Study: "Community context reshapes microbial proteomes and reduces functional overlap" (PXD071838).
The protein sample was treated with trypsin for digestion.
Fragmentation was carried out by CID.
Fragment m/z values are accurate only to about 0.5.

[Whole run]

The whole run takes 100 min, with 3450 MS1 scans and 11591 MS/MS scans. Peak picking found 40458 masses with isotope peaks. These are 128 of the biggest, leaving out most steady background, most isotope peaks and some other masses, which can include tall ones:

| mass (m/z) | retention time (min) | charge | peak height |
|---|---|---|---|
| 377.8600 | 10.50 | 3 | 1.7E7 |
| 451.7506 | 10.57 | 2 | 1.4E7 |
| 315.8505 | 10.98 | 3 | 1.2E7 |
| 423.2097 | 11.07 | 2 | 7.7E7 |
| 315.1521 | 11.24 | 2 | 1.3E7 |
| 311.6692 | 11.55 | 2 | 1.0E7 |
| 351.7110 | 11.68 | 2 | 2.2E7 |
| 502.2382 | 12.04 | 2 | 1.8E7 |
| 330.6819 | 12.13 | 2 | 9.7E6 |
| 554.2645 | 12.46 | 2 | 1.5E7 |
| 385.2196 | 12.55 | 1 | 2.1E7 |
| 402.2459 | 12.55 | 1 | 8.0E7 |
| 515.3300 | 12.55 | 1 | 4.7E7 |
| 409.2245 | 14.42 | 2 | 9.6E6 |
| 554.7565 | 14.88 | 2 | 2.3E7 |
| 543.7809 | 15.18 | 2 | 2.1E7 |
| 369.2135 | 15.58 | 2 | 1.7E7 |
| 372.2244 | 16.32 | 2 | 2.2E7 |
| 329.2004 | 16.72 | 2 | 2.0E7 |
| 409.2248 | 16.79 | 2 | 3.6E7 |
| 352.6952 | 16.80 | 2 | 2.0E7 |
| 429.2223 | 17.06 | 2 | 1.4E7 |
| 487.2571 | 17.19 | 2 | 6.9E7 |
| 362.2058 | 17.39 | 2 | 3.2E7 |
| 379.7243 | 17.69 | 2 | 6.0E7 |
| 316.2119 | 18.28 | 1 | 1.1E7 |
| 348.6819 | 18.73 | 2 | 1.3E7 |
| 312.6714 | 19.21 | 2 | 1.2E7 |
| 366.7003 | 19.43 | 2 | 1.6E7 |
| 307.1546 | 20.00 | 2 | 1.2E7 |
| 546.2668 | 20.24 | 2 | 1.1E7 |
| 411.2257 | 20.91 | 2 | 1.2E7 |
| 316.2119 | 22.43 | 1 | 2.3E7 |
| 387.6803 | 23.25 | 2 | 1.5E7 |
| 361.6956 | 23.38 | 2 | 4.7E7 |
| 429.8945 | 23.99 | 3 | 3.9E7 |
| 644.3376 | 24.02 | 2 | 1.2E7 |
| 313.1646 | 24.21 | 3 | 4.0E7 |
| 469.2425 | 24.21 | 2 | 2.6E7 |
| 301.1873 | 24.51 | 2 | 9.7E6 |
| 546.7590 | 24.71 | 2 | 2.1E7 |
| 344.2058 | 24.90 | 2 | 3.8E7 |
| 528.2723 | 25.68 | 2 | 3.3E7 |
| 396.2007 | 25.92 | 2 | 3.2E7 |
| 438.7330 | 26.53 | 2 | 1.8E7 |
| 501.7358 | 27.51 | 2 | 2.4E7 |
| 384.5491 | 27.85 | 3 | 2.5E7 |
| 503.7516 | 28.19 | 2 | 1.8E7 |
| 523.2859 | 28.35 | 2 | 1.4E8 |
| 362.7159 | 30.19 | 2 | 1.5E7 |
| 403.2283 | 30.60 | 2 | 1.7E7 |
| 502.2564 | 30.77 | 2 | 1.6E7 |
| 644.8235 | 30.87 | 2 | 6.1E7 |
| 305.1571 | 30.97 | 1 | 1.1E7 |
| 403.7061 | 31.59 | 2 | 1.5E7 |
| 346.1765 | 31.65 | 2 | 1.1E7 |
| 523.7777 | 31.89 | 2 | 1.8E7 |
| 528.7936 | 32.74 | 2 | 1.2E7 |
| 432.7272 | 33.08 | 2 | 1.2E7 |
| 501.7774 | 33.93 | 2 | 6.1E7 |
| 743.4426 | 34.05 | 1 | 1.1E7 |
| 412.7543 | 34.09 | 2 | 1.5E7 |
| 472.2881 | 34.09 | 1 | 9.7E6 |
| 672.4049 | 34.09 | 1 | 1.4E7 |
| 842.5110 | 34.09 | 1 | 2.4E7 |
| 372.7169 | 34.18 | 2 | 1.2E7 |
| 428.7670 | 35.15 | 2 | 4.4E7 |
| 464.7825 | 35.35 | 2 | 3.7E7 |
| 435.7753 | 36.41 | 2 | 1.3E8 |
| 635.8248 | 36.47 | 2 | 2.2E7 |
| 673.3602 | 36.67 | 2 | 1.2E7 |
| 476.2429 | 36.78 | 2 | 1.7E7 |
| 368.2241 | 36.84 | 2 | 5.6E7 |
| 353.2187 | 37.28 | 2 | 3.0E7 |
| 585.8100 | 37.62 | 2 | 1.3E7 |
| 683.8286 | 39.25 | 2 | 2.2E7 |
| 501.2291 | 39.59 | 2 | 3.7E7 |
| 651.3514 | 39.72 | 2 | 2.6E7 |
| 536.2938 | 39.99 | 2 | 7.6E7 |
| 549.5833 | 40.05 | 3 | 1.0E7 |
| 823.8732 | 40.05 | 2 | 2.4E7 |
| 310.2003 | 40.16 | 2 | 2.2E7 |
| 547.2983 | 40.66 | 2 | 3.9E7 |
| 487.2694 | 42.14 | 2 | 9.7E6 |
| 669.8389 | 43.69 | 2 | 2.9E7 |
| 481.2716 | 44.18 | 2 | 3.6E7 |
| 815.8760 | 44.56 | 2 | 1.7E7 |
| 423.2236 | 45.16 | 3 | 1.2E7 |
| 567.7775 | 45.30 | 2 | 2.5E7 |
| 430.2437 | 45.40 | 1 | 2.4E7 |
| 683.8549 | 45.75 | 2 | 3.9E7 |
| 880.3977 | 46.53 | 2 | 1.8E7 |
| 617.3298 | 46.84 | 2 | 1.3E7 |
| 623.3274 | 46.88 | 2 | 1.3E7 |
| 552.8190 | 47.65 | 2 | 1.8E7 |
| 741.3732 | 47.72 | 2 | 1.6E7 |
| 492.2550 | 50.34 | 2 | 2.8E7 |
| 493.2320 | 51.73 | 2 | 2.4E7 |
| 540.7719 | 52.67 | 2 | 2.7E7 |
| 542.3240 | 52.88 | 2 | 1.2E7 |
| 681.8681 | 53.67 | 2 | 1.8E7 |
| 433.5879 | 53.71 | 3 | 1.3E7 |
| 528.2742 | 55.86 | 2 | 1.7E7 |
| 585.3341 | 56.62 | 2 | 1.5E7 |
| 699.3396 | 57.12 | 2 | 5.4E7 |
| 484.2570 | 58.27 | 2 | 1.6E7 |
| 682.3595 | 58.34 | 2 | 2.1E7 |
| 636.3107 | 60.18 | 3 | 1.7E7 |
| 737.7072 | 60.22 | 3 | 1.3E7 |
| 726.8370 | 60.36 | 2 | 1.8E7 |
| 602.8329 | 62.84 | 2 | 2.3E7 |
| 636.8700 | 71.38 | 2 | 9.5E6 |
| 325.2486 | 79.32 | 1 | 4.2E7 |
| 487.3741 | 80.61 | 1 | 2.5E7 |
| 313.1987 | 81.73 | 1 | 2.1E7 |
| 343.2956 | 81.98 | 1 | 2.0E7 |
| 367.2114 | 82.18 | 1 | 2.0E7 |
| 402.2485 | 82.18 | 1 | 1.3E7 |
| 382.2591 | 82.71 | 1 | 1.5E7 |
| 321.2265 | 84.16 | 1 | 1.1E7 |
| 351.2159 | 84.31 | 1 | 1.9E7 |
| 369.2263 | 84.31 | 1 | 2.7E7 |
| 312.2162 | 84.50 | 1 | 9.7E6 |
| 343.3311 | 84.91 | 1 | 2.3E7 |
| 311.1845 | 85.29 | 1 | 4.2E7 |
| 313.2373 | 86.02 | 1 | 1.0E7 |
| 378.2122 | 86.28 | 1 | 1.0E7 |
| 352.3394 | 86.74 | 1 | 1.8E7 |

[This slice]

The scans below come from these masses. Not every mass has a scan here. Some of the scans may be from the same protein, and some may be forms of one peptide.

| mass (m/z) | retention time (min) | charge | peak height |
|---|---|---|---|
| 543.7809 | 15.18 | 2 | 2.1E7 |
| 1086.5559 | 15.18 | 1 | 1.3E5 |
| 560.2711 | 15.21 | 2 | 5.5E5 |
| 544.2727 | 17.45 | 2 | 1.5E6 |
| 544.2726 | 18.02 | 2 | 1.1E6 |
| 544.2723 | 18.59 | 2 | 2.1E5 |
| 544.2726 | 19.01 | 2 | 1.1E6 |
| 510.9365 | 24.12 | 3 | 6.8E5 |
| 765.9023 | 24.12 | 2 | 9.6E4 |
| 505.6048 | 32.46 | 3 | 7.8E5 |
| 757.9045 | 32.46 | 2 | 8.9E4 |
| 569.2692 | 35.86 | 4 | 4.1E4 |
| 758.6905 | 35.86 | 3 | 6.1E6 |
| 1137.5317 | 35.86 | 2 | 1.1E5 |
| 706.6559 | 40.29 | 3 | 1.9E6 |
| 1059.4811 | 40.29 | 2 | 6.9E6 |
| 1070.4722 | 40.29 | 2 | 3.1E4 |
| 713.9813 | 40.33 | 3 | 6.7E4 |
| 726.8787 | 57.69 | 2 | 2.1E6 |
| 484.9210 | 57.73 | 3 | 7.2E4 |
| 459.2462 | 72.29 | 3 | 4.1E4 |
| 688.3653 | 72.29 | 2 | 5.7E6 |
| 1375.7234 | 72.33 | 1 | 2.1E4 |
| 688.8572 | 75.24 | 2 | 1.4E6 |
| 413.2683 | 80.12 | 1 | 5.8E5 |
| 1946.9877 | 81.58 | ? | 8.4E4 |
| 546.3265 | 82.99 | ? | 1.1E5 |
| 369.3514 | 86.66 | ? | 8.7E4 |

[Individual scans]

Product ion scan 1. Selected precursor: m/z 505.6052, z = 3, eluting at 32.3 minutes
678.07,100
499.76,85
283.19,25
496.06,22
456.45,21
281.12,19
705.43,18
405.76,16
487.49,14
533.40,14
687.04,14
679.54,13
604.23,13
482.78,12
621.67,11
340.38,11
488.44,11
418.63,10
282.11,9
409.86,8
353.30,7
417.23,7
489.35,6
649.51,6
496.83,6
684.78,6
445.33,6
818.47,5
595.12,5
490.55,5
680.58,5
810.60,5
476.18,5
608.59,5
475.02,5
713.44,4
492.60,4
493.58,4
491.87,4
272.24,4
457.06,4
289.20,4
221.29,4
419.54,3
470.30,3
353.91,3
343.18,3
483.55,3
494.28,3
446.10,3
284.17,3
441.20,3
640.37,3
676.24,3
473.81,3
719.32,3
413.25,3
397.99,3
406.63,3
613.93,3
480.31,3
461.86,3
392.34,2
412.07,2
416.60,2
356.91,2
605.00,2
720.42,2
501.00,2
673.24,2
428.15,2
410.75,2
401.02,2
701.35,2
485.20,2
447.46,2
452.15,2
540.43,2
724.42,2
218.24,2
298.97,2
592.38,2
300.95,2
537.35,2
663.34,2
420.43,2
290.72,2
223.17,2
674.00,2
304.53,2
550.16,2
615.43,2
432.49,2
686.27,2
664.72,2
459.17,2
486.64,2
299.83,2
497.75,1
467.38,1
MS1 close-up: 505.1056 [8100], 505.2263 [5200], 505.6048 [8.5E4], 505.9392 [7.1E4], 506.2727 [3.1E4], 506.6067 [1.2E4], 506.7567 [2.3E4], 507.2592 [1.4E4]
Peak identities:
mz,ion
289.20,y3+
533.40,y5+
604.23,y6+
705.43,y7+
687.04,y13++
608.59,b6+
679.54,b7+
340.38,b7++
810.60,b8+
405.76,b8++
456.45,b9++
678.07,y13-H2O++
418.63,y8++ or y4+
499.76,p-H2O+++
680.58,b7+ 13C
Interpretation: AAIRPVAMTADEAAK
How sure: 0.99
From: Pyruvate:ferredoxin oxidoreductase (SAMN02745229_01393, A0A1M5XY24, Butyrivibrio fibrisolvens)

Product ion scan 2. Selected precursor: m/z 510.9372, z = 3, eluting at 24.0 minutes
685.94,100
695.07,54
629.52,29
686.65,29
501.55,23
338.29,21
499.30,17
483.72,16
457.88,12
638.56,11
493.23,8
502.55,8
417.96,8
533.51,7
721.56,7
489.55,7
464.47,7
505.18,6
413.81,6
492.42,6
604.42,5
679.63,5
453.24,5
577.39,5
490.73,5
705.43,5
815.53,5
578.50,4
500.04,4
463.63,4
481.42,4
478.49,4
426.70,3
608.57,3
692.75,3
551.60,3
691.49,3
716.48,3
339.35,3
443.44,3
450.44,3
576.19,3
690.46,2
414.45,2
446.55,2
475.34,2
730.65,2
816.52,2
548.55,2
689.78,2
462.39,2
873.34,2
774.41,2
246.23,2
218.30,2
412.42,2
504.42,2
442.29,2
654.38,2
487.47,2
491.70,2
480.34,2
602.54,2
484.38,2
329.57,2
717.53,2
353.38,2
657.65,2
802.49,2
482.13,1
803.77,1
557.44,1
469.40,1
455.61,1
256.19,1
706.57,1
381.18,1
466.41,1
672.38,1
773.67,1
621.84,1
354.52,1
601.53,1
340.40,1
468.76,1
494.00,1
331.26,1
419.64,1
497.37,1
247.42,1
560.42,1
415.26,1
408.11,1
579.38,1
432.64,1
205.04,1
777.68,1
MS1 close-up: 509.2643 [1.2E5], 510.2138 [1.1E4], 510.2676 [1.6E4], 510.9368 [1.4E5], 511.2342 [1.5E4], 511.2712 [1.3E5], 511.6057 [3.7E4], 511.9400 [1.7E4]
Against scan 1, this peptide measures about 16.00 Da heavier. The peaks in common include that scan's b6+, b7+, y5+, y6+ and y7+. Moved by the same mass, divided by the ion's charge: that scan's b9++ to 464.47, y13++ to 695.07.
Peak identities:
mz,ion
533.51,y5+
604.42,y6+
705.43,y7+
638.56,y12++
695.07,y13++
730.65,y14++
608.57,b6+
679.63,b7+
464.47,b9++
500.04,b10++
629.52,y12-H2O++
685.94,y13-H2O++
457.88,y13-H2O+++
492.42,b5-NH3+
706.57,y7+ 13C
Interpretation: AAIRPVAM(+15.99)TADEAAK
How sure: 0.99
From: Pyruvate:ferredoxin oxidoreductase (SAMN02745229_01393, A0A1M5XY24, Butyrivibrio fibrisolvens)

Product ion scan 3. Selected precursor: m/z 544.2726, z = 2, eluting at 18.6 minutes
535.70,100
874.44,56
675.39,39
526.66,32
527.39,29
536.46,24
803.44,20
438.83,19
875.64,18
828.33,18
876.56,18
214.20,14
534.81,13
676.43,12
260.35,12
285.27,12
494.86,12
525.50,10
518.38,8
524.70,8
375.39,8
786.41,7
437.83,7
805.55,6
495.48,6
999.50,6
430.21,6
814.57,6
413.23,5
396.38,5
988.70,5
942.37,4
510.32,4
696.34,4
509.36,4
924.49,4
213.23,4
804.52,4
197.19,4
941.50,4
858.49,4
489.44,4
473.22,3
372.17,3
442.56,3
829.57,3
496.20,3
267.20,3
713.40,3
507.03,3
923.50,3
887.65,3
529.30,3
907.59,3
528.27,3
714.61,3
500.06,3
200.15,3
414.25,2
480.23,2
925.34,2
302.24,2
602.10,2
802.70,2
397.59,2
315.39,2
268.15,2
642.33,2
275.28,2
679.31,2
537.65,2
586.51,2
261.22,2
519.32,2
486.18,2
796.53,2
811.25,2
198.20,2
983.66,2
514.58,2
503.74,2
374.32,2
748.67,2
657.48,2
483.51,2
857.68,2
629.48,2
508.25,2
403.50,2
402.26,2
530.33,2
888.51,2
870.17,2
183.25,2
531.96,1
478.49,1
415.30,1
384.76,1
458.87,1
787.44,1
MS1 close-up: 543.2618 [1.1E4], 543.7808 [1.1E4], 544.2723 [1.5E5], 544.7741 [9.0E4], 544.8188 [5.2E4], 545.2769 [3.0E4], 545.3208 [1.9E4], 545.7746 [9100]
Peak identities:
mz,ion
260.35,y2+
375.39,y3+
489.44,y4+
675.39,y6+
803.44,y7+
874.44,y8+
494.86,y9++
214.20,b2+
285.27,b3+
413.23,b4+
713.40,b7+
828.33,b8+
941.50,b9+
529.30,y5-NH3+
786.41,y7-NH3+
197.19,b2-NH3+
267.20,b3-H2O+
396.38,b4-NH3+
696.34,b7-NH3+
923.50,b9-H2O+
924.49,b9-NH3+
535.70,p-H2O++
676.43,y6+ 13C
787.44,y7-NH3+ 13C
804.52,y7+ 13C
875.64,y8+ 13C
925.34,b9-NH3+ 13C
Interpretation: VNAQEGNN(+0.98)LK
How sure: 0.90
Not ruled out: VNAQEGN(+0.98)NLK, 0.10
The fragments leave the site open.
From: Pyruvate:ferredoxin oxidoreductase (SAMN02745229_01393, A0A1M5XY24, Butyrivibrio fibrisolvens)

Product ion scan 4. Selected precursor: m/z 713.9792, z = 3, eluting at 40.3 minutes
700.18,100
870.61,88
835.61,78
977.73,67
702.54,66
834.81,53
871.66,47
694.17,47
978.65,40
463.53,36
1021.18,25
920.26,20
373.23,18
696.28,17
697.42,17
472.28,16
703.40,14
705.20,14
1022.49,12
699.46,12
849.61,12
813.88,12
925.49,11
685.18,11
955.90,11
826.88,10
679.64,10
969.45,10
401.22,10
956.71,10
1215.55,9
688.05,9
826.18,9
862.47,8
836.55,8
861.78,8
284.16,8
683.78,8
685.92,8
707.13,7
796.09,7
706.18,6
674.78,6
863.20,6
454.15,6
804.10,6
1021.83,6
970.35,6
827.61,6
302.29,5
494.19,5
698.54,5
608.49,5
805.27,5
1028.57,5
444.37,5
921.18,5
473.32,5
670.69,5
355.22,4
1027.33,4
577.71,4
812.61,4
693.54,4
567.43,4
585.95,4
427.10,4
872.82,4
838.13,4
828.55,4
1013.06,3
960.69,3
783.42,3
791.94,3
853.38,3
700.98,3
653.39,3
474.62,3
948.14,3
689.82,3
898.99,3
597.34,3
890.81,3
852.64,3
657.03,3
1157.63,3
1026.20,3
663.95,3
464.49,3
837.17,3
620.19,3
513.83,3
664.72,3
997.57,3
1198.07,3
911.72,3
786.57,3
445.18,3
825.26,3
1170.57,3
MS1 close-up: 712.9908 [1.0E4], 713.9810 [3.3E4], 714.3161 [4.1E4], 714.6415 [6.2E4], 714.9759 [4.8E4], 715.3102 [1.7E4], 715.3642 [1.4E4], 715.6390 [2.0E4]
Peak identities:
mz,ion
597.34,y5+
925.49,y9+
463.53,y9++
513.83,y10++
1170.57,y12+
585.95,y12++
705.20,y14++
834.81,y16++
870.61,y17++
920.26,y18++
977.73,y19++
1021.18,y20++
401.22,b4+
472.28,b5+
1027.33,b10+
1215.55,b12+
700.18,b14++
284.16,b3-H2O+
373.23,a4+
473.32,b5+ 13C
Interpretation: VSDVAPYTDGSTPSGSSAYEK plus a sodium ion in place of a proton (+21.982 Da), site not determined
How sure: 0.90
From: Pyruvate:ferredoxin oxidoreductase (SAMN02745229_01393, A0A1M5XY24, Butyrivibrio fibrisolvens)

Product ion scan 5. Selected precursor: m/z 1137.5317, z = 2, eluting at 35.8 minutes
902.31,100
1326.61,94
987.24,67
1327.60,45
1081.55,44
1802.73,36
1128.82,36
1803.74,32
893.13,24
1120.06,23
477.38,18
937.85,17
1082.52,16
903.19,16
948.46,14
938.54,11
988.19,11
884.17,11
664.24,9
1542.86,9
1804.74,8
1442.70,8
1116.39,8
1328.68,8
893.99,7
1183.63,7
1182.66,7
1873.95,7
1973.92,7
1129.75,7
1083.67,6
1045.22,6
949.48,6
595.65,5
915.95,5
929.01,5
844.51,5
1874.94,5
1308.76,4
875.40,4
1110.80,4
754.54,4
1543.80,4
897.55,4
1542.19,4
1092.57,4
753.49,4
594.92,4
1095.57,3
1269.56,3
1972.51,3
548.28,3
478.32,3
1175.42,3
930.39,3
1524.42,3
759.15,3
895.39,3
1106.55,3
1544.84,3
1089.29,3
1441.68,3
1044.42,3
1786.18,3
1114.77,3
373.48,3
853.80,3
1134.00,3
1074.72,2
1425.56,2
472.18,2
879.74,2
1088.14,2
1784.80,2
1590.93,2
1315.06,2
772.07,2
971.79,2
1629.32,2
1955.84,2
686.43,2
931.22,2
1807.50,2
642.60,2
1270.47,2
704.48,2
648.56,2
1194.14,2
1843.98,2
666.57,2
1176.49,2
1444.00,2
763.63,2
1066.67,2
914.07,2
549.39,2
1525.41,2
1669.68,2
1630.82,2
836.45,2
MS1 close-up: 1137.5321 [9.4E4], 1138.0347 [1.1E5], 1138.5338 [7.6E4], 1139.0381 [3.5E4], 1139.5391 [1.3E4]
Relative to scan 4, the neutral mass is about 134.13 Da heavier. Recurring here: that scan's b5+. Shifted by that mass, divided by the ion's charge: that scan's y14++ to 772.07 (y15++ here), y16++ to 902.31 (y17++ here), y17++ to 937.85 (y18++ here), y18++ to 987.24 (y19++ here), y19++ to 1044.42 (y20++ here).
Peak identities:
mz,ion
753.49,y6+
897.55,y8+
1081.55,y10+
1182.66,y11+
1269.56,y12+
1326.61,y13+
664.24,y13++
1441.68,y14+
1542.86,y15+
772.07,y15++
1802.73,y17+
902.31,y17++
1873.95,y18+
937.85,y18++
987.24,y19++
1044.42,y20++
1088.14,y21++
472.18,b5+
948.46,b9+
1092.57,b11+
1308.76,y13-H2O+
1784.80,y17-H2O+
893.13,y17-H2O++
930.39,b9-H2O+
1128.82,p-H2O++
931.22,b9-H2O+ 13C
949.48,b9+ 13C
1082.52,y10+ 13C
1270.47,y12+ 13C
1327.60,y13+ 13C
1543.80,y15+ 13C
1803.74,y17+ 13C
1874.94,y18+ 13C
Interpretation: VSDVAPYTDGSTPSGSSAYEKR
How sure: 0.99
From: Pyruvate:ferredoxin oxidoreductase (SAMN02745229_01393, A0A1M5XY24, Butyrivibrio fibrisolvens)

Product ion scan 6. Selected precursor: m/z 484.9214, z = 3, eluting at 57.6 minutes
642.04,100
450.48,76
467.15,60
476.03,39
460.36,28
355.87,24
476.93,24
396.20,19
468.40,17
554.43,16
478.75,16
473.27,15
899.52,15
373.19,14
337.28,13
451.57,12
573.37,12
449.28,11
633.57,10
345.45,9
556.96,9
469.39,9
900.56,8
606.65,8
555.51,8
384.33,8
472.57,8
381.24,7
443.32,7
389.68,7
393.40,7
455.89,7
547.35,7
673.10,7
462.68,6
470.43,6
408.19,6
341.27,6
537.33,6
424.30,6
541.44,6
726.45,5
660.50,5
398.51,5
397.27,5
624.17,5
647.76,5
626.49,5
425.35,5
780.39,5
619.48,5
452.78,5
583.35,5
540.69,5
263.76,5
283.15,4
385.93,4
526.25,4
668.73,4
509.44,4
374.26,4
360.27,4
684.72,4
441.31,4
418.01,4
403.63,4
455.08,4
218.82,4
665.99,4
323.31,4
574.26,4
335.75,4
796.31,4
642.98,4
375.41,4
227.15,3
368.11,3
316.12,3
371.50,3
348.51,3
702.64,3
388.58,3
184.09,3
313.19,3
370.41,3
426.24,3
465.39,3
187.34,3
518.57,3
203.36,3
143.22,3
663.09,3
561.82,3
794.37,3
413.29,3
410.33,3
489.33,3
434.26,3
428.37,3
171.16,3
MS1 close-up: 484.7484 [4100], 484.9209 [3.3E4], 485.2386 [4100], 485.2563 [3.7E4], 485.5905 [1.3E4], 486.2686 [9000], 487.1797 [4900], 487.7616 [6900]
Peak identities:
mz,ion
373.19,y3+
337.28,y5++
899.52,y7+
450.48,y7++
556.96,y9++
642.04,y11++
171.16,b2+
341.27,b4+
554.43,b6+
374.26,y3+ 13C
555.51,b6+ 13C
900.56,y7+ 13C
Interpretation: GIAVNVPEWNPEK
How sure: 0.99
From: Pyruvate:ferredoxin oxidoreductase (SAMN02745229_01393, A0A1M5XY24, Butyrivibrio fibrisolvens)

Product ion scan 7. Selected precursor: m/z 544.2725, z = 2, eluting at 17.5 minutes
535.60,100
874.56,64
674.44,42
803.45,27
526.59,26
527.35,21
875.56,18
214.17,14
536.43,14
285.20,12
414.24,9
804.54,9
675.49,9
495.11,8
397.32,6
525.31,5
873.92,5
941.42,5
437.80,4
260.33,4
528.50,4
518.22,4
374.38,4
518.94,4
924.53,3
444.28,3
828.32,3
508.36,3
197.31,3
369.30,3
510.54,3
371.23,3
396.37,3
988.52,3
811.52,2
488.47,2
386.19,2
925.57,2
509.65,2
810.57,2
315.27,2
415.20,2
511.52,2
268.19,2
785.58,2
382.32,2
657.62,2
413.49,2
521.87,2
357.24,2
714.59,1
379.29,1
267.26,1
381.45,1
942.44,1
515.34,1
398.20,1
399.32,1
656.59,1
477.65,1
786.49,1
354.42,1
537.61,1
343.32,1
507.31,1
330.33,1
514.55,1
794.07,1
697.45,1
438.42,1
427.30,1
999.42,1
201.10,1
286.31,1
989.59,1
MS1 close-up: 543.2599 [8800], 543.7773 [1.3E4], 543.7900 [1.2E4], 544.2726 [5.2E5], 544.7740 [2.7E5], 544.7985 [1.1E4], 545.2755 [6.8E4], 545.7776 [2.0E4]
Same precursor as scan 3. A modification may sit on another residue here, which would move the fragments between the two sites. The peaks in common include that scan's b2+, b3+, b8+, b9+, y2+, y7+ and y8+.
Peak identities:
mz,ion
260.33,y2+
374.38,y3+
488.47,y4+
674.44,y6+
803.45,y7+
874.56,y8+
437.80,y8++
988.52,y9+
214.17,b2+
285.20,b3+
414.24,b4+
828.32,b8+
941.42,b9+
396.37,b4-H2O+
397.32,b4-NH3+
525.31,b5-H2O+
811.52,b8-NH3+
924.53,b9-NH3+
386.19,a4+
535.60,p-H2O++
398.20,b4-NH3+ 13C
415.20,b4+ 13C
675.49,y6+ 13C
804.54,y7+ 13C
875.56,y8+ 13C
925.57,b9-NH3+ 13C
942.44,b9+ 13C
989.59,y9+ 13C
Interpretation: VNAQ(+0.98)EGNNLK
How sure: 0.99
From: Pyruvate:ferredoxin oxidoreductase (SAMN02745229_01393, A0A1M5XY24, Butyrivibrio fibrisolvens)

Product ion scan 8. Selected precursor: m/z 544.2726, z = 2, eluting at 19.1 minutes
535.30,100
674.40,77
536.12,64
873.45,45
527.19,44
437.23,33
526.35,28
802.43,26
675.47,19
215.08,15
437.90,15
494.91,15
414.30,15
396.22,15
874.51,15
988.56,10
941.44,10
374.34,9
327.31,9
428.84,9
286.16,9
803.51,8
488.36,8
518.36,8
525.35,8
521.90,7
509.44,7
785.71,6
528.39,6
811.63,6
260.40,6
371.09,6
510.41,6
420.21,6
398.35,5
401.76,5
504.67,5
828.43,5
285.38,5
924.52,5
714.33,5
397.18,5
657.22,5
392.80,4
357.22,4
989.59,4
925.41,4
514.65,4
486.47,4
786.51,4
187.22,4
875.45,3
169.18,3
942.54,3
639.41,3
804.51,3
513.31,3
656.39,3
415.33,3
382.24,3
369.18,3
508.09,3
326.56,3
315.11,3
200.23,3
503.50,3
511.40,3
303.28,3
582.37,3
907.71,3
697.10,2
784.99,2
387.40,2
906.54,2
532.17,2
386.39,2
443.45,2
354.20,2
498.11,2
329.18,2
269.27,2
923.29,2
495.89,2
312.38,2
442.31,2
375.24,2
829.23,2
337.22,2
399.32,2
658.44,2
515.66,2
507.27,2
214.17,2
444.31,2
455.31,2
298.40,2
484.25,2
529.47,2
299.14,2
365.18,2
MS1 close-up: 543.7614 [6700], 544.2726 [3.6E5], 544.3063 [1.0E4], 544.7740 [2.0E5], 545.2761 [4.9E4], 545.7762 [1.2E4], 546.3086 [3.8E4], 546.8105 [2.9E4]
Same precursor as scan 3. A modification may sit on another residue here, which would move the fragments between the two sites. Shared peaks include scan 3's b8+, b9+ and y9++.
Peak identities:
mz,ion
374.34,y3+
488.36,y4+
674.40,y6+
802.43,y7+
873.45,y8+
437.23,y8++
988.56,y9+
494.91,y9++
215.08,b2+
286.16,b3+
414.30,b4+
714.33,b7+
828.43,b8+
941.44,b9+
357.22,y3-NH3+
656.39,y6-H2O+
396.22,b4-H2O+
525.35,b5-H2O+
582.37,b6-H2O+
924.52,b9-NH3+
187.22,a2+
535.30,p-H2O++
375.24,y3+ 13C
415.33,b4+ 13C
675.47,y6+ 13C
803.51,y7+ 13C
874.51,y8+ 13C
942.54,b9+ 13C
989.59,y9+ 13C
Interpretation: VN(+0.98)AQEGNNLK
How sure: 0.99
From: Pyruvate:ferredoxin oxidoreductase (SAMN02745229_01393, A0A1M5XY24, Butyrivibrio fibrisolvens)

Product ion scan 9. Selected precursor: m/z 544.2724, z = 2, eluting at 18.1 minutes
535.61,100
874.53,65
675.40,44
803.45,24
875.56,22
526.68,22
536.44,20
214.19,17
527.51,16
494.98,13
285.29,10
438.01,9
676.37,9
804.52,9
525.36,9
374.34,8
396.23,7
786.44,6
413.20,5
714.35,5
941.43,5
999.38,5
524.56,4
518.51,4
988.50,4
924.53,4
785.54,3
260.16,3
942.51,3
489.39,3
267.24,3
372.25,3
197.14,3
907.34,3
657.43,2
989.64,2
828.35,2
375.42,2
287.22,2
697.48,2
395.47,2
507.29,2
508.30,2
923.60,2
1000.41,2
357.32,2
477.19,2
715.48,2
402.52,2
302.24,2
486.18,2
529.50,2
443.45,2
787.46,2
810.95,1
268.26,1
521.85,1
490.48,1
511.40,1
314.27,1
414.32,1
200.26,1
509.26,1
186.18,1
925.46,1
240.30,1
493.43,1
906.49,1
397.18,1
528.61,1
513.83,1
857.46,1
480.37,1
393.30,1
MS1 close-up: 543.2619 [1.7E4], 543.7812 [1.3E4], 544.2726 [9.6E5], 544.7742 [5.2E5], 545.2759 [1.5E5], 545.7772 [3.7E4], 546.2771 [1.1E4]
The same precursor as scan 7. A modification may sit on another residue here, which would move the fragments between the two sites. Recurring here: that scan's b8+, b9+, y2+, y3+, y7+, y8+, y8++ and y9+.
Peak identities:
mz,ion
260.16,y2+
374.34,y3+
489.39,y4+
675.40,y6+
803.45,y7+
874.53,y8+
438.01,y8++
988.50,y9+
494.98,y9++
214.19,b2+
285.29,b3+
413.20,b4+
714.35,b7+
828.35,b8+
941.43,b9+
657.43,y6-H2O+
785.54,y7-H2O+
786.44,y7-NH3+
197.14,b2-NH3+
267.24,b3-H2O+
396.23,b4-NH3+
525.36,b5-NH3+
697.48,b7-NH3+
923.60,b9-H2O+
924.53,b9-NH3+
535.61,p-H2O++
375.42,y3+ 13C
397.18,b4-NH3+ 13C
414.32,b4+ 13C
490.48,y4+ 13C
676.37,y6+ 13C
715.48,b7+ 13C
787.46,y7-NH3+ 13C
804.52,y7+ 13C
875.56,y8+ 13C
925.46,b9-NH3+ 13C
942.51,b9+ 13C
989.64,y9+ 13C
Interpretation: VNAQEGN(+0.98)NLK
How sure: 0.95
From: Pyruvate:ferredoxin oxidoreductase (SAMN02745229_01393, A0A1M5XY24, Butyrivibrio fibrisolvens)

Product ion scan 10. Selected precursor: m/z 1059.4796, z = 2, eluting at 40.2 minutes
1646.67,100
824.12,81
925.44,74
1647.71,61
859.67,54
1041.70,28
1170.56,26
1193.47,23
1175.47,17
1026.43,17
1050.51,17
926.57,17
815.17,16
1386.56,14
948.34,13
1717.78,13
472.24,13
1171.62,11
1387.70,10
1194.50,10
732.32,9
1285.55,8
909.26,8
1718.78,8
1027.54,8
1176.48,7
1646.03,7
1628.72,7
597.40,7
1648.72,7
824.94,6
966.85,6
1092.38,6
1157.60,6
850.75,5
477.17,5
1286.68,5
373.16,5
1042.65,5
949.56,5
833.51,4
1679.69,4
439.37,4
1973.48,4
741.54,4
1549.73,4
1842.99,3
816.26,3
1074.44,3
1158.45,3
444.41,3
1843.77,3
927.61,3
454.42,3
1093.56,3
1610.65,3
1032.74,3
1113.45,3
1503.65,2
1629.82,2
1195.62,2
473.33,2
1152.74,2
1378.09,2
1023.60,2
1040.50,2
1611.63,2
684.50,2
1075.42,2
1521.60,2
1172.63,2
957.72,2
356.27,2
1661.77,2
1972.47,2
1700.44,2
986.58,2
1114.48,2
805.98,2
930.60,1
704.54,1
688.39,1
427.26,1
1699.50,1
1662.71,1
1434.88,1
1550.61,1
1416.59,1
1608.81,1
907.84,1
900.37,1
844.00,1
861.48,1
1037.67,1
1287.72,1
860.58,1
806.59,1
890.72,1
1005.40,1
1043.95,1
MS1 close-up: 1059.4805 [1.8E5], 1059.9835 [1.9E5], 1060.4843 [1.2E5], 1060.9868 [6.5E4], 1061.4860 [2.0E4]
Compared with scan 4, this peptide measures about 21.97 Da lighter. The peaks in common include that scan's b5+, y5+, y9+ and y12+. Moved by the same mass, divided by the ion's charge: that scan's b10+ to 1005.40, b12+ to 1193.47, y16++ to 824.12, y17++ to 859.67.
Peak identities:
mz,ion
439.37,y3+
597.40,y5+
925.44,y9+
1026.43,y10+
1113.45,y11+
1170.56,y12+
1285.55,y13+
1386.56,y14+
1549.73,y15+
1646.67,y16+
824.12,y16++
1717.78,y17+
859.67,y17++
472.24,b5+
732.32,b7+
833.51,b8+
948.34,b9+
1005.40,b10+
1092.38,b11+
1193.47,b12+
1521.60,b16+
1679.69,b18+
1628.72,y16-H2O+
1074.44,b11-H2O+
1175.47,b12-H2O+
1416.59,b15-H2O+
1503.65,b16-H2O+
373.16,a4+
1050.51,p-H2O++
473.33,b5+ 13C
926.57,y9+ 13C
1027.54,y10+ 13C
1075.42,b11-H2O+ 13C
1093.56,b11+ 13C
1114.48,y11+ 13C
1171.62,y12+ 13C
1194.50,b12+ 13C
1286.68,y13+ 13C
1387.70,y14+ 13C
1550.61,y15+ 13C
1629.82,y16-H2O+ 13C
1647.71,y16+ 13C
1718.78,y17+ 13C
Interpretation: VSDVAPYTDGSTPSGSSAYEK
How sure: 0.99
From: Pyruvate:ferredoxin oxidoreductase (SAMN02745229_01393, A0A1M5XY24, Butyrivibrio fibrisolvens)

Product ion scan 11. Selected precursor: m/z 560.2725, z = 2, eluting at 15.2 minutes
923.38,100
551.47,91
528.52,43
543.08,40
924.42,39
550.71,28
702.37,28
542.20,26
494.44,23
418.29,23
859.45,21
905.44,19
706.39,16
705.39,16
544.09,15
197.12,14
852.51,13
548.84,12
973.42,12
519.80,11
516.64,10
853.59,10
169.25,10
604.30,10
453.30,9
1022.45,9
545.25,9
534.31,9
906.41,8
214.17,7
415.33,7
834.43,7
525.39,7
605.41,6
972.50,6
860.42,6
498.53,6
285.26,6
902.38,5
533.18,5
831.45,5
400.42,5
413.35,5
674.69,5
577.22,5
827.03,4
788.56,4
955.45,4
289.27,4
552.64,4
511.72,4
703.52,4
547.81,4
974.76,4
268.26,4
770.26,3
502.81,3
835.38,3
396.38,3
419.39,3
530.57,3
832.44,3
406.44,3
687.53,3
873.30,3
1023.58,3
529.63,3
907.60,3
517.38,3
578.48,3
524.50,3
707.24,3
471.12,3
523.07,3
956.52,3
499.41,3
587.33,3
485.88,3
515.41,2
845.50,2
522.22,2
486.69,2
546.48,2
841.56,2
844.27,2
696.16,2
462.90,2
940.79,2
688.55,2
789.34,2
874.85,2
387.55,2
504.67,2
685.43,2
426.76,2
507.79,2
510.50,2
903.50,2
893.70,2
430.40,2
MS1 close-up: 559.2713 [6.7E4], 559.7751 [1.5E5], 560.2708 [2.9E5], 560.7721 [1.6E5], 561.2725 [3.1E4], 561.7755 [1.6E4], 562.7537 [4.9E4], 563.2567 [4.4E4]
Compared with scan 2, the neutral mass is about 411.26 Da lighter. Recurring here: that scan's y6+ and y7+. Shifted by that mass: scan 2's b6+ to 197.12 (b2+ here), b7+ to 268.26 (b3+ here).
Peak identities:
mz,ion
289.27,y3+
418.29,y4+
604.30,y6+
705.39,y7+
852.51,y8+
923.38,y9+
1022.45,y10+
197.12,b2+
268.26,b3+
415.33,b4+
702.37,b7+
831.45,b8+
902.38,b9+
973.42,b10+
834.43,y8-H2O+
905.44,y9-H2O+
453.30,y9-H2O++
955.45,b10-H2O+
169.25,a2+
551.47,p-H2O++
419.39,y4+ 13C
703.52,b7+ 13C
832.44,b8+ 13C
903.50,b9+ 13C
924.42,y9+ 13C
956.52,b10-H2O+ 13C
1023.58,y10+ 13C
Interpretation: PVAM(+15.99)TADEAAK
How sure: 0.99
From: Pyruvate:ferredoxin oxidoreductase (SAMN02745229_01393, A0A1M5XY24, Butyrivibrio fibrisolvens)

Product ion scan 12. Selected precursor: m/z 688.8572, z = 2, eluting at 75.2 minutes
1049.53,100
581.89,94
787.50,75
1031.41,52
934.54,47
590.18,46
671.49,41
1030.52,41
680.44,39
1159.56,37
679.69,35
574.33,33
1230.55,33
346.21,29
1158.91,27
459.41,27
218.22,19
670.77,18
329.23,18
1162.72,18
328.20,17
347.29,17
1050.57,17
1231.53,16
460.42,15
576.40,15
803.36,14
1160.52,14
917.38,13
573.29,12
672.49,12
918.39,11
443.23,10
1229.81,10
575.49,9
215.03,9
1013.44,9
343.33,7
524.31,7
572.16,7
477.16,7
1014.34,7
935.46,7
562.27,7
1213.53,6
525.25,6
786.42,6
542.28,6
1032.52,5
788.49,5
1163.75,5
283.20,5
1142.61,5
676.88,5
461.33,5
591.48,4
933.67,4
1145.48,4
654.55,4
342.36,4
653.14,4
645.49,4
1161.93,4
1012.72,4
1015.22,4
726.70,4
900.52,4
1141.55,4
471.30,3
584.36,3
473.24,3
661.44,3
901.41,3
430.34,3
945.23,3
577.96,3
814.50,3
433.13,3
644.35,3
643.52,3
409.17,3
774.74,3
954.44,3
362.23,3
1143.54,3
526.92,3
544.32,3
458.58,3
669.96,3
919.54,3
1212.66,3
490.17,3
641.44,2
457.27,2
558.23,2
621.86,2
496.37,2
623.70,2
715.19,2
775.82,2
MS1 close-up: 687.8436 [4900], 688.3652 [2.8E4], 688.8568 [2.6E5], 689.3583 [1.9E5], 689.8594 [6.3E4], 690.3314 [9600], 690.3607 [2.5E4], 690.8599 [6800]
Peak identities:
mz,ion
218.22,y2+
346.21,y3+
459.41,y4+
574.33,y5+
787.50,y7+
934.54,y8+
1049.53,y9+
1162.72,y10+
581.89,y10++
215.03,b2+
328.20,b3+
443.23,b4+
590.18,b5+
803.36,b7+
1031.41,b9+
1159.56,b10+
1230.55,b11+
329.23,y3-NH3+
786.42,b7-NH3+
900.52,b8-H2O+
1013.44,b9-H2O+
1141.55,b10-H2O+
1142.61,b10-NH3+
1212.66,b11-H2O+
1213.53,b11-NH3+
562.27,a5+
679.69,p-H2O++
575.49,y5+ 13C
788.49,y7+ 13C
935.46,y8+ 13C
1014.34,b9-H2O+ 13C
1050.57,y9+ 13C
1143.54,b10-NH3+ 13C
1160.52,b10+ 13C
1163.75,y10+ 13C
1231.53,b11+ 13C
Interpretation: DVIDFVNN(+0.98)IQAK
How sure: 0.80
Not ruled out: DVIDFVNNIQ(+0.98)AK, 0.15
The fragments leave the site open.
From: Pyruvate:ferredoxin oxidoreductase (SAMN02745229_01393, A0A1M5XY24, Butyrivibrio fibrisolvens)

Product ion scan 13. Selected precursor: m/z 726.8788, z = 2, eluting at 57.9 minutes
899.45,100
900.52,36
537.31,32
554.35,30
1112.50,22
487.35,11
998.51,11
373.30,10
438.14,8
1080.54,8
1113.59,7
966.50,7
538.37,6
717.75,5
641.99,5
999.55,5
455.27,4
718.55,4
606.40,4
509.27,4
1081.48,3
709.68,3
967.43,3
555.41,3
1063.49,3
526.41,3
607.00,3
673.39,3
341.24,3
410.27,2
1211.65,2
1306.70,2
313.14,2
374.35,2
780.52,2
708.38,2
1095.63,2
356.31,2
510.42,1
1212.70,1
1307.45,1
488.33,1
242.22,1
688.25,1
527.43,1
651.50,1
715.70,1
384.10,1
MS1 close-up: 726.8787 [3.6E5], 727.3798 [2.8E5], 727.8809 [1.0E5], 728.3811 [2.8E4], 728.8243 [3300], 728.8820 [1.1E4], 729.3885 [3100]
The same neutral mass as scan 6, at another charge and at about the same time. Shared peaks include scan 6's b4+, b6+, y3+, y7+ and y11++.
Peak identities:
mz,ion
373.30,y3+
487.35,y4+
673.39,y5+
899.45,y7+
998.51,y8+
1112.50,y9+
1211.65,y10+
606.40,y10++
641.99,y11++
341.24,b4+
455.27,b5+
554.35,b6+
780.52,b8+
966.50,b9+
1080.54,b10+
1306.70,b12+
438.14,b5-NH3+
537.31,b6-NH3+
1063.49,b10-NH3+
313.14,a4+
526.41,a6+
374.35,y3+ 13C
488.33,y4+ 13C
538.37,b6-NH3+ 13C
555.41,b6+ 13C
900.52,y7+ 13C
967.43,b9+ 13C
999.55,y8+ 13C
1081.48,b10+ 13C
1113.59,y9+ 13C
1212.70,y10+ 13C
Interpretation: GIAVNVPEWNPEK
How sure: 0.99
From: Pyruvate:ferredoxin oxidoreductase (SAMN02745229_01393, A0A1M5XY24, Butyrivibrio fibrisolvens)

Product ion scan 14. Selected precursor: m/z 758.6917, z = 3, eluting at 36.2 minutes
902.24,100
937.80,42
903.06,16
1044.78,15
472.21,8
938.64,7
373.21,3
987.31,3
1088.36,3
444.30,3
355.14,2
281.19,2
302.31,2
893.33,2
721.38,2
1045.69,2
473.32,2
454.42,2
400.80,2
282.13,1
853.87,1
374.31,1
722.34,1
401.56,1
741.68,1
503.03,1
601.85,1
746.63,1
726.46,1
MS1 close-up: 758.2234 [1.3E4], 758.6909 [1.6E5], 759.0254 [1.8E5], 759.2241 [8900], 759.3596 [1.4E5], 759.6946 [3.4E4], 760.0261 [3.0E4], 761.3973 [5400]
The same neutral mass as scan 5, in a different charge state and at about the same time. The peaks in common include that scan's b5+, y17++, y18++, y20++ and y21++.
Peak identities:
mz,ion
902.24,y17++
937.80,y18++
1044.78,y20++
1088.36,y21++
472.21,b5+
373.21,a4+
444.30,a5+
473.32,b5+ 13C
Interpretation: VSDVAPYTDGSTPSGSSAYEKR
How sure: 0.90
From: Pyruvate:ferredoxin oxidoreductase (SAMN02745229_01393, A0A1M5XY24, Butyrivibrio fibrisolvens)

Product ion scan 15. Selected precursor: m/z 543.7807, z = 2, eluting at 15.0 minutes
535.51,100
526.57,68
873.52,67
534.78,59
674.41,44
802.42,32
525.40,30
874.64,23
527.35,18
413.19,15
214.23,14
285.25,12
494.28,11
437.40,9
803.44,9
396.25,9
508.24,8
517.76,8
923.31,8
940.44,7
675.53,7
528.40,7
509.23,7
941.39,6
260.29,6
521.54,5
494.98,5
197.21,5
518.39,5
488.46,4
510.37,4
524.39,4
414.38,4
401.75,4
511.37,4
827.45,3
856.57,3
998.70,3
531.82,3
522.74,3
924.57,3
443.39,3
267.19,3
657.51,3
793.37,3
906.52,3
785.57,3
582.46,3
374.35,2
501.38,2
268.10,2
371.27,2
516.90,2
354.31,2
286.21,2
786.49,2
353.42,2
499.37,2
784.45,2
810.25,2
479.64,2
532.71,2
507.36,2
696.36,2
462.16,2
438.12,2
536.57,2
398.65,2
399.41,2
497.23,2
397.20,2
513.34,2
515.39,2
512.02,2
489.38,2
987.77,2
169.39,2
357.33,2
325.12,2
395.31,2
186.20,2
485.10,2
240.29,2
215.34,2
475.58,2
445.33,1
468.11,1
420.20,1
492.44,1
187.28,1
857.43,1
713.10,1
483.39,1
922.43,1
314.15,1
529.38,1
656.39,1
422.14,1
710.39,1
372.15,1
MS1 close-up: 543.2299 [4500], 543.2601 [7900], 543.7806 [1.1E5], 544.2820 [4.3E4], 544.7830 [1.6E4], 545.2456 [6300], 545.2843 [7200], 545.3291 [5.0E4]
Compared with scan 9, this peptide measures about 0.98 Da lighter. The peaks in common include that scan's b2+, b3+, b4+, y2+ and y3+.
Peak identities:
mz,ion
260.29,y2+
374.35,y3+
488.46,y4+
674.41,y6+
802.42,y7+
401.75,y7++
873.52,y8+
437.40,y8++
494.28,y9++
214.23,b2+
285.25,b3+
413.19,b4+
827.45,b8+
940.44,b9+
784.45,y7-H2O+
856.57,y8-NH3+
197.21,b2-NH3+
267.19,b3-H2O+
396.25,b4-NH3+
524.39,b5-H2O+
534.78,p-H2O++
397.20,b4-NH3+ 13C
414.38,b4+ 13C
489.38,y4+ 13C
675.53,y6+ 13C
803.44,y7+ 13C
857.43,y8-NH3+ 13C
874.64,y8+ 13C
Interpretation: VNAQEGNNLK
How sure: 0.99
From: Pyruvate:ferredoxin oxidoreductase (SAMN02745229_01393, A0A1M5XY24, Butyrivibrio fibrisolvens)

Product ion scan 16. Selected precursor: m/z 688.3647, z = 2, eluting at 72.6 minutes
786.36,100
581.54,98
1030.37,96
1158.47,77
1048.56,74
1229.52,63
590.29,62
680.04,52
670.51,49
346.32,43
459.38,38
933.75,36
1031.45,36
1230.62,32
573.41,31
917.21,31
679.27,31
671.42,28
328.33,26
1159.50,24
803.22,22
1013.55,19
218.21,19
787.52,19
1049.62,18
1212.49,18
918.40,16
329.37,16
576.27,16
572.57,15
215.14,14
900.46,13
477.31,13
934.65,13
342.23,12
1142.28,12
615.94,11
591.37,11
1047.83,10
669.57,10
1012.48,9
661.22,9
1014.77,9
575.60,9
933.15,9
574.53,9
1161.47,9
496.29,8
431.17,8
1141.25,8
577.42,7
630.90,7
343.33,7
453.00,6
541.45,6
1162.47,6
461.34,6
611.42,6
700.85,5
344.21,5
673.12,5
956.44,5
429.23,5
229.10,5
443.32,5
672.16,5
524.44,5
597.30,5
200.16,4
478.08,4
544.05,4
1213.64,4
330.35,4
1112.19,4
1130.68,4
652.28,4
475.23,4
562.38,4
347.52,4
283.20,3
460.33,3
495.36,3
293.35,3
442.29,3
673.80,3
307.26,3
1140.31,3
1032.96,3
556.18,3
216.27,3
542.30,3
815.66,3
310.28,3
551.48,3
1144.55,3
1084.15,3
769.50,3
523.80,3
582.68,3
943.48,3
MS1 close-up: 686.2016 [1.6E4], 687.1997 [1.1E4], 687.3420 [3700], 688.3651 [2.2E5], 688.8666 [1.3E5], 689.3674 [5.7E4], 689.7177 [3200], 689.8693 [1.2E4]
Peak identities:
mz,ion
218.21,y2+
346.32,y3+
459.38,y4+
573.41,y5+
786.36,y7+
933.75,y8+
1048.56,y9+
1161.47,y10+
581.54,y10++
630.90,y11++
215.14,b2+
328.33,b3+
443.32,b4+
590.29,b5+
803.22,b7+
917.21,b8+
1030.37,b9+
1158.47,b10+
1229.52,b11+
200.16,y2-H2O+
442.29,y4-NH3+
769.50,y7-NH3+
1144.55,y10-NH3+
310.28,b3-H2O+
900.46,b8-NH3+
1012.48,b9-H2O+
1013.55,b9-NH3+
1212.49,b11-NH3+
562.38,a5+
679.27,p-H2O++
460.33,y4+ 13C
574.53,y5+ 13C
591.37,b5+ 13C
787.52,y7+ 13C
918.40,b8+ 13C
934.65,y8+ 13C
1031.45,b9+ 13C
1049.62,y9+ 13C
1159.50,b10+ 13C
1162.47,y10+ 13C
1213.64,b11-NH3+ 13C
1230.62,b11+ 13C
Interpretation: DVIDFVNNIQAK
How sure: 0.99
From: Pyruvate:ferredoxin oxidoreductase (SAMN02745229_01393, A0A1M5XY24, Butyrivibrio fibrisolvens)

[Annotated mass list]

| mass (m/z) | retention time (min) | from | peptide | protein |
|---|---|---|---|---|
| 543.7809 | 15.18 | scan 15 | VNAQEGNNLK | Pyruvate:ferredoxin oxidoreductase (A0A1M5XY24) |
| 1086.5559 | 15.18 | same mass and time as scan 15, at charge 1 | VNAQEGNNLK | Pyruvate:ferredoxin oxidoreductase (A0A1M5XY24) |
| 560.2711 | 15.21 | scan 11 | PVAM(+15.99)TADEAAK | Pyruvate:ferredoxin oxidoreductase (A0A1M5XY24) |
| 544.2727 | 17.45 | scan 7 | VNAQ(+0.98)EGNNLK | Pyruvate:ferredoxin oxidoreductase (A0A1M5XY24) |
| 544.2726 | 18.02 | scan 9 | VNAQEGN(+0.98)NLK | Pyruvate:ferredoxin oxidoreductase (A0A1M5XY24) |
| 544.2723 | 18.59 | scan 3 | VNAQEGNN(+0.98)LK (site uncertain) | Pyruvate:ferredoxin oxidoreductase (A0A1M5XY24) |
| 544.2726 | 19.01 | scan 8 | VN(+0.98)AQEGNNLK | Pyruvate:ferredoxin oxidoreductase (A0A1M5XY24) |
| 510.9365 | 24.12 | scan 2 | AAIRPVAM(+15.99)TADEAAK | Pyruvate:ferredoxin oxidoreductase (A0A1M5XY24) |
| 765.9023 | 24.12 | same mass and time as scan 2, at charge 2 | AAIRPVAM(+15.99)TADEAAK | Pyruvate:ferredoxin oxidoreductase (A0A1M5XY24) |
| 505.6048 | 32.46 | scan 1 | AAIRPVAMTADEAAK | Pyruvate:ferredoxin oxidoreductase (A0A1M5XY24) |
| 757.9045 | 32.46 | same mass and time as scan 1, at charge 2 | AAIRPVAMTADEAAK | Pyruvate:ferredoxin oxidoreductase (A0A1M5XY24) |
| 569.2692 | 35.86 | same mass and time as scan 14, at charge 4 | VSDVAPYTDGSTPSGSSAYEKR | Pyruvate:ferredoxin oxidoreductase (A0A1M5XY24) |
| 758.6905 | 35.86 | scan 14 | VSDVAPYTDGSTPSGSSAYEKR | Pyruvate:ferredoxin oxidoreductase (A0A1M5XY24) |
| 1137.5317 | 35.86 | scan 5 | VSDVAPYTDGSTPSGSSAYEKR | Pyruvate:ferredoxin oxidoreductase (A0A1M5XY24) |
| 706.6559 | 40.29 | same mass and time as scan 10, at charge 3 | VSDVAPYTDGSTPSGSSAYEK | Pyruvate:ferredoxin oxidoreductase (A0A1M5XY24) |
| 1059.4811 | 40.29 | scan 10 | VSDVAPYTDGSTPSGSSAYEK | Pyruvate:ferredoxin oxidoreductase (A0A1M5XY24) |
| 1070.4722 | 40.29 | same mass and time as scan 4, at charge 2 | VSDVAPYTDGSTPSGSSAYEK with a sodium ion in place of a proton (+21.982 Da) (unlocalised) | Pyruvate:ferredoxin oxidoreductase (A0A1M5XY24) |
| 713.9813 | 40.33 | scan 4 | VSDVAPYTDGSTPSGSSAYEK plus a sodium ion in place of a proton (+21.982 Da), site not determined | Pyruvate:ferredoxin oxidoreductase (A0A1M5XY24) |
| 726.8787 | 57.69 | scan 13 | GIAVNVPEWNPEK | Pyruvate:ferredoxin oxidoreductase (A0A1M5XY24) |
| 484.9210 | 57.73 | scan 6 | GIAVNVPEWNPEK | Pyruvate:ferredoxin oxidoreductase (A0A1M5XY24) |
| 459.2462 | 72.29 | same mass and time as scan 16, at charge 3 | DVIDFVNNIQAK | Pyruvate:ferredoxin oxidoreductase (A0A1M5XY24) |
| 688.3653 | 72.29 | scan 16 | DVIDFVNNIQAK | Pyruvate:ferredoxin oxidoreductase (A0A1M5XY24) |
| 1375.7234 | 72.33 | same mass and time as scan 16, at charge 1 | DVIDFVNNIQAK | Pyruvate:ferredoxin oxidoreductase (A0A1M5XY24) |
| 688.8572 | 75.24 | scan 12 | DVIDFVNN(+0.98)IQAK (site uncertain) | Pyruvate:ferredoxin oxidoreductase (A0A1M5XY24) |
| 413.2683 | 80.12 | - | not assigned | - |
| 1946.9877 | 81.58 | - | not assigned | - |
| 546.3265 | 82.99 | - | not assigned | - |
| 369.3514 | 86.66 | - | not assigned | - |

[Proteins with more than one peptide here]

- Scans 1, 2, 3, 4, 5, 6, 7, 8, 9, 10, 11, 12, 13, 14, 15 and 16: 7 peptides of Pyruvate:ferredoxin oxidoreductase (SAMN02745229_01393, A0A1M5XY24, Butyrivibrio fibrisolvens). These scans cover residues 639-695 and 709-723 of its 1177 residues.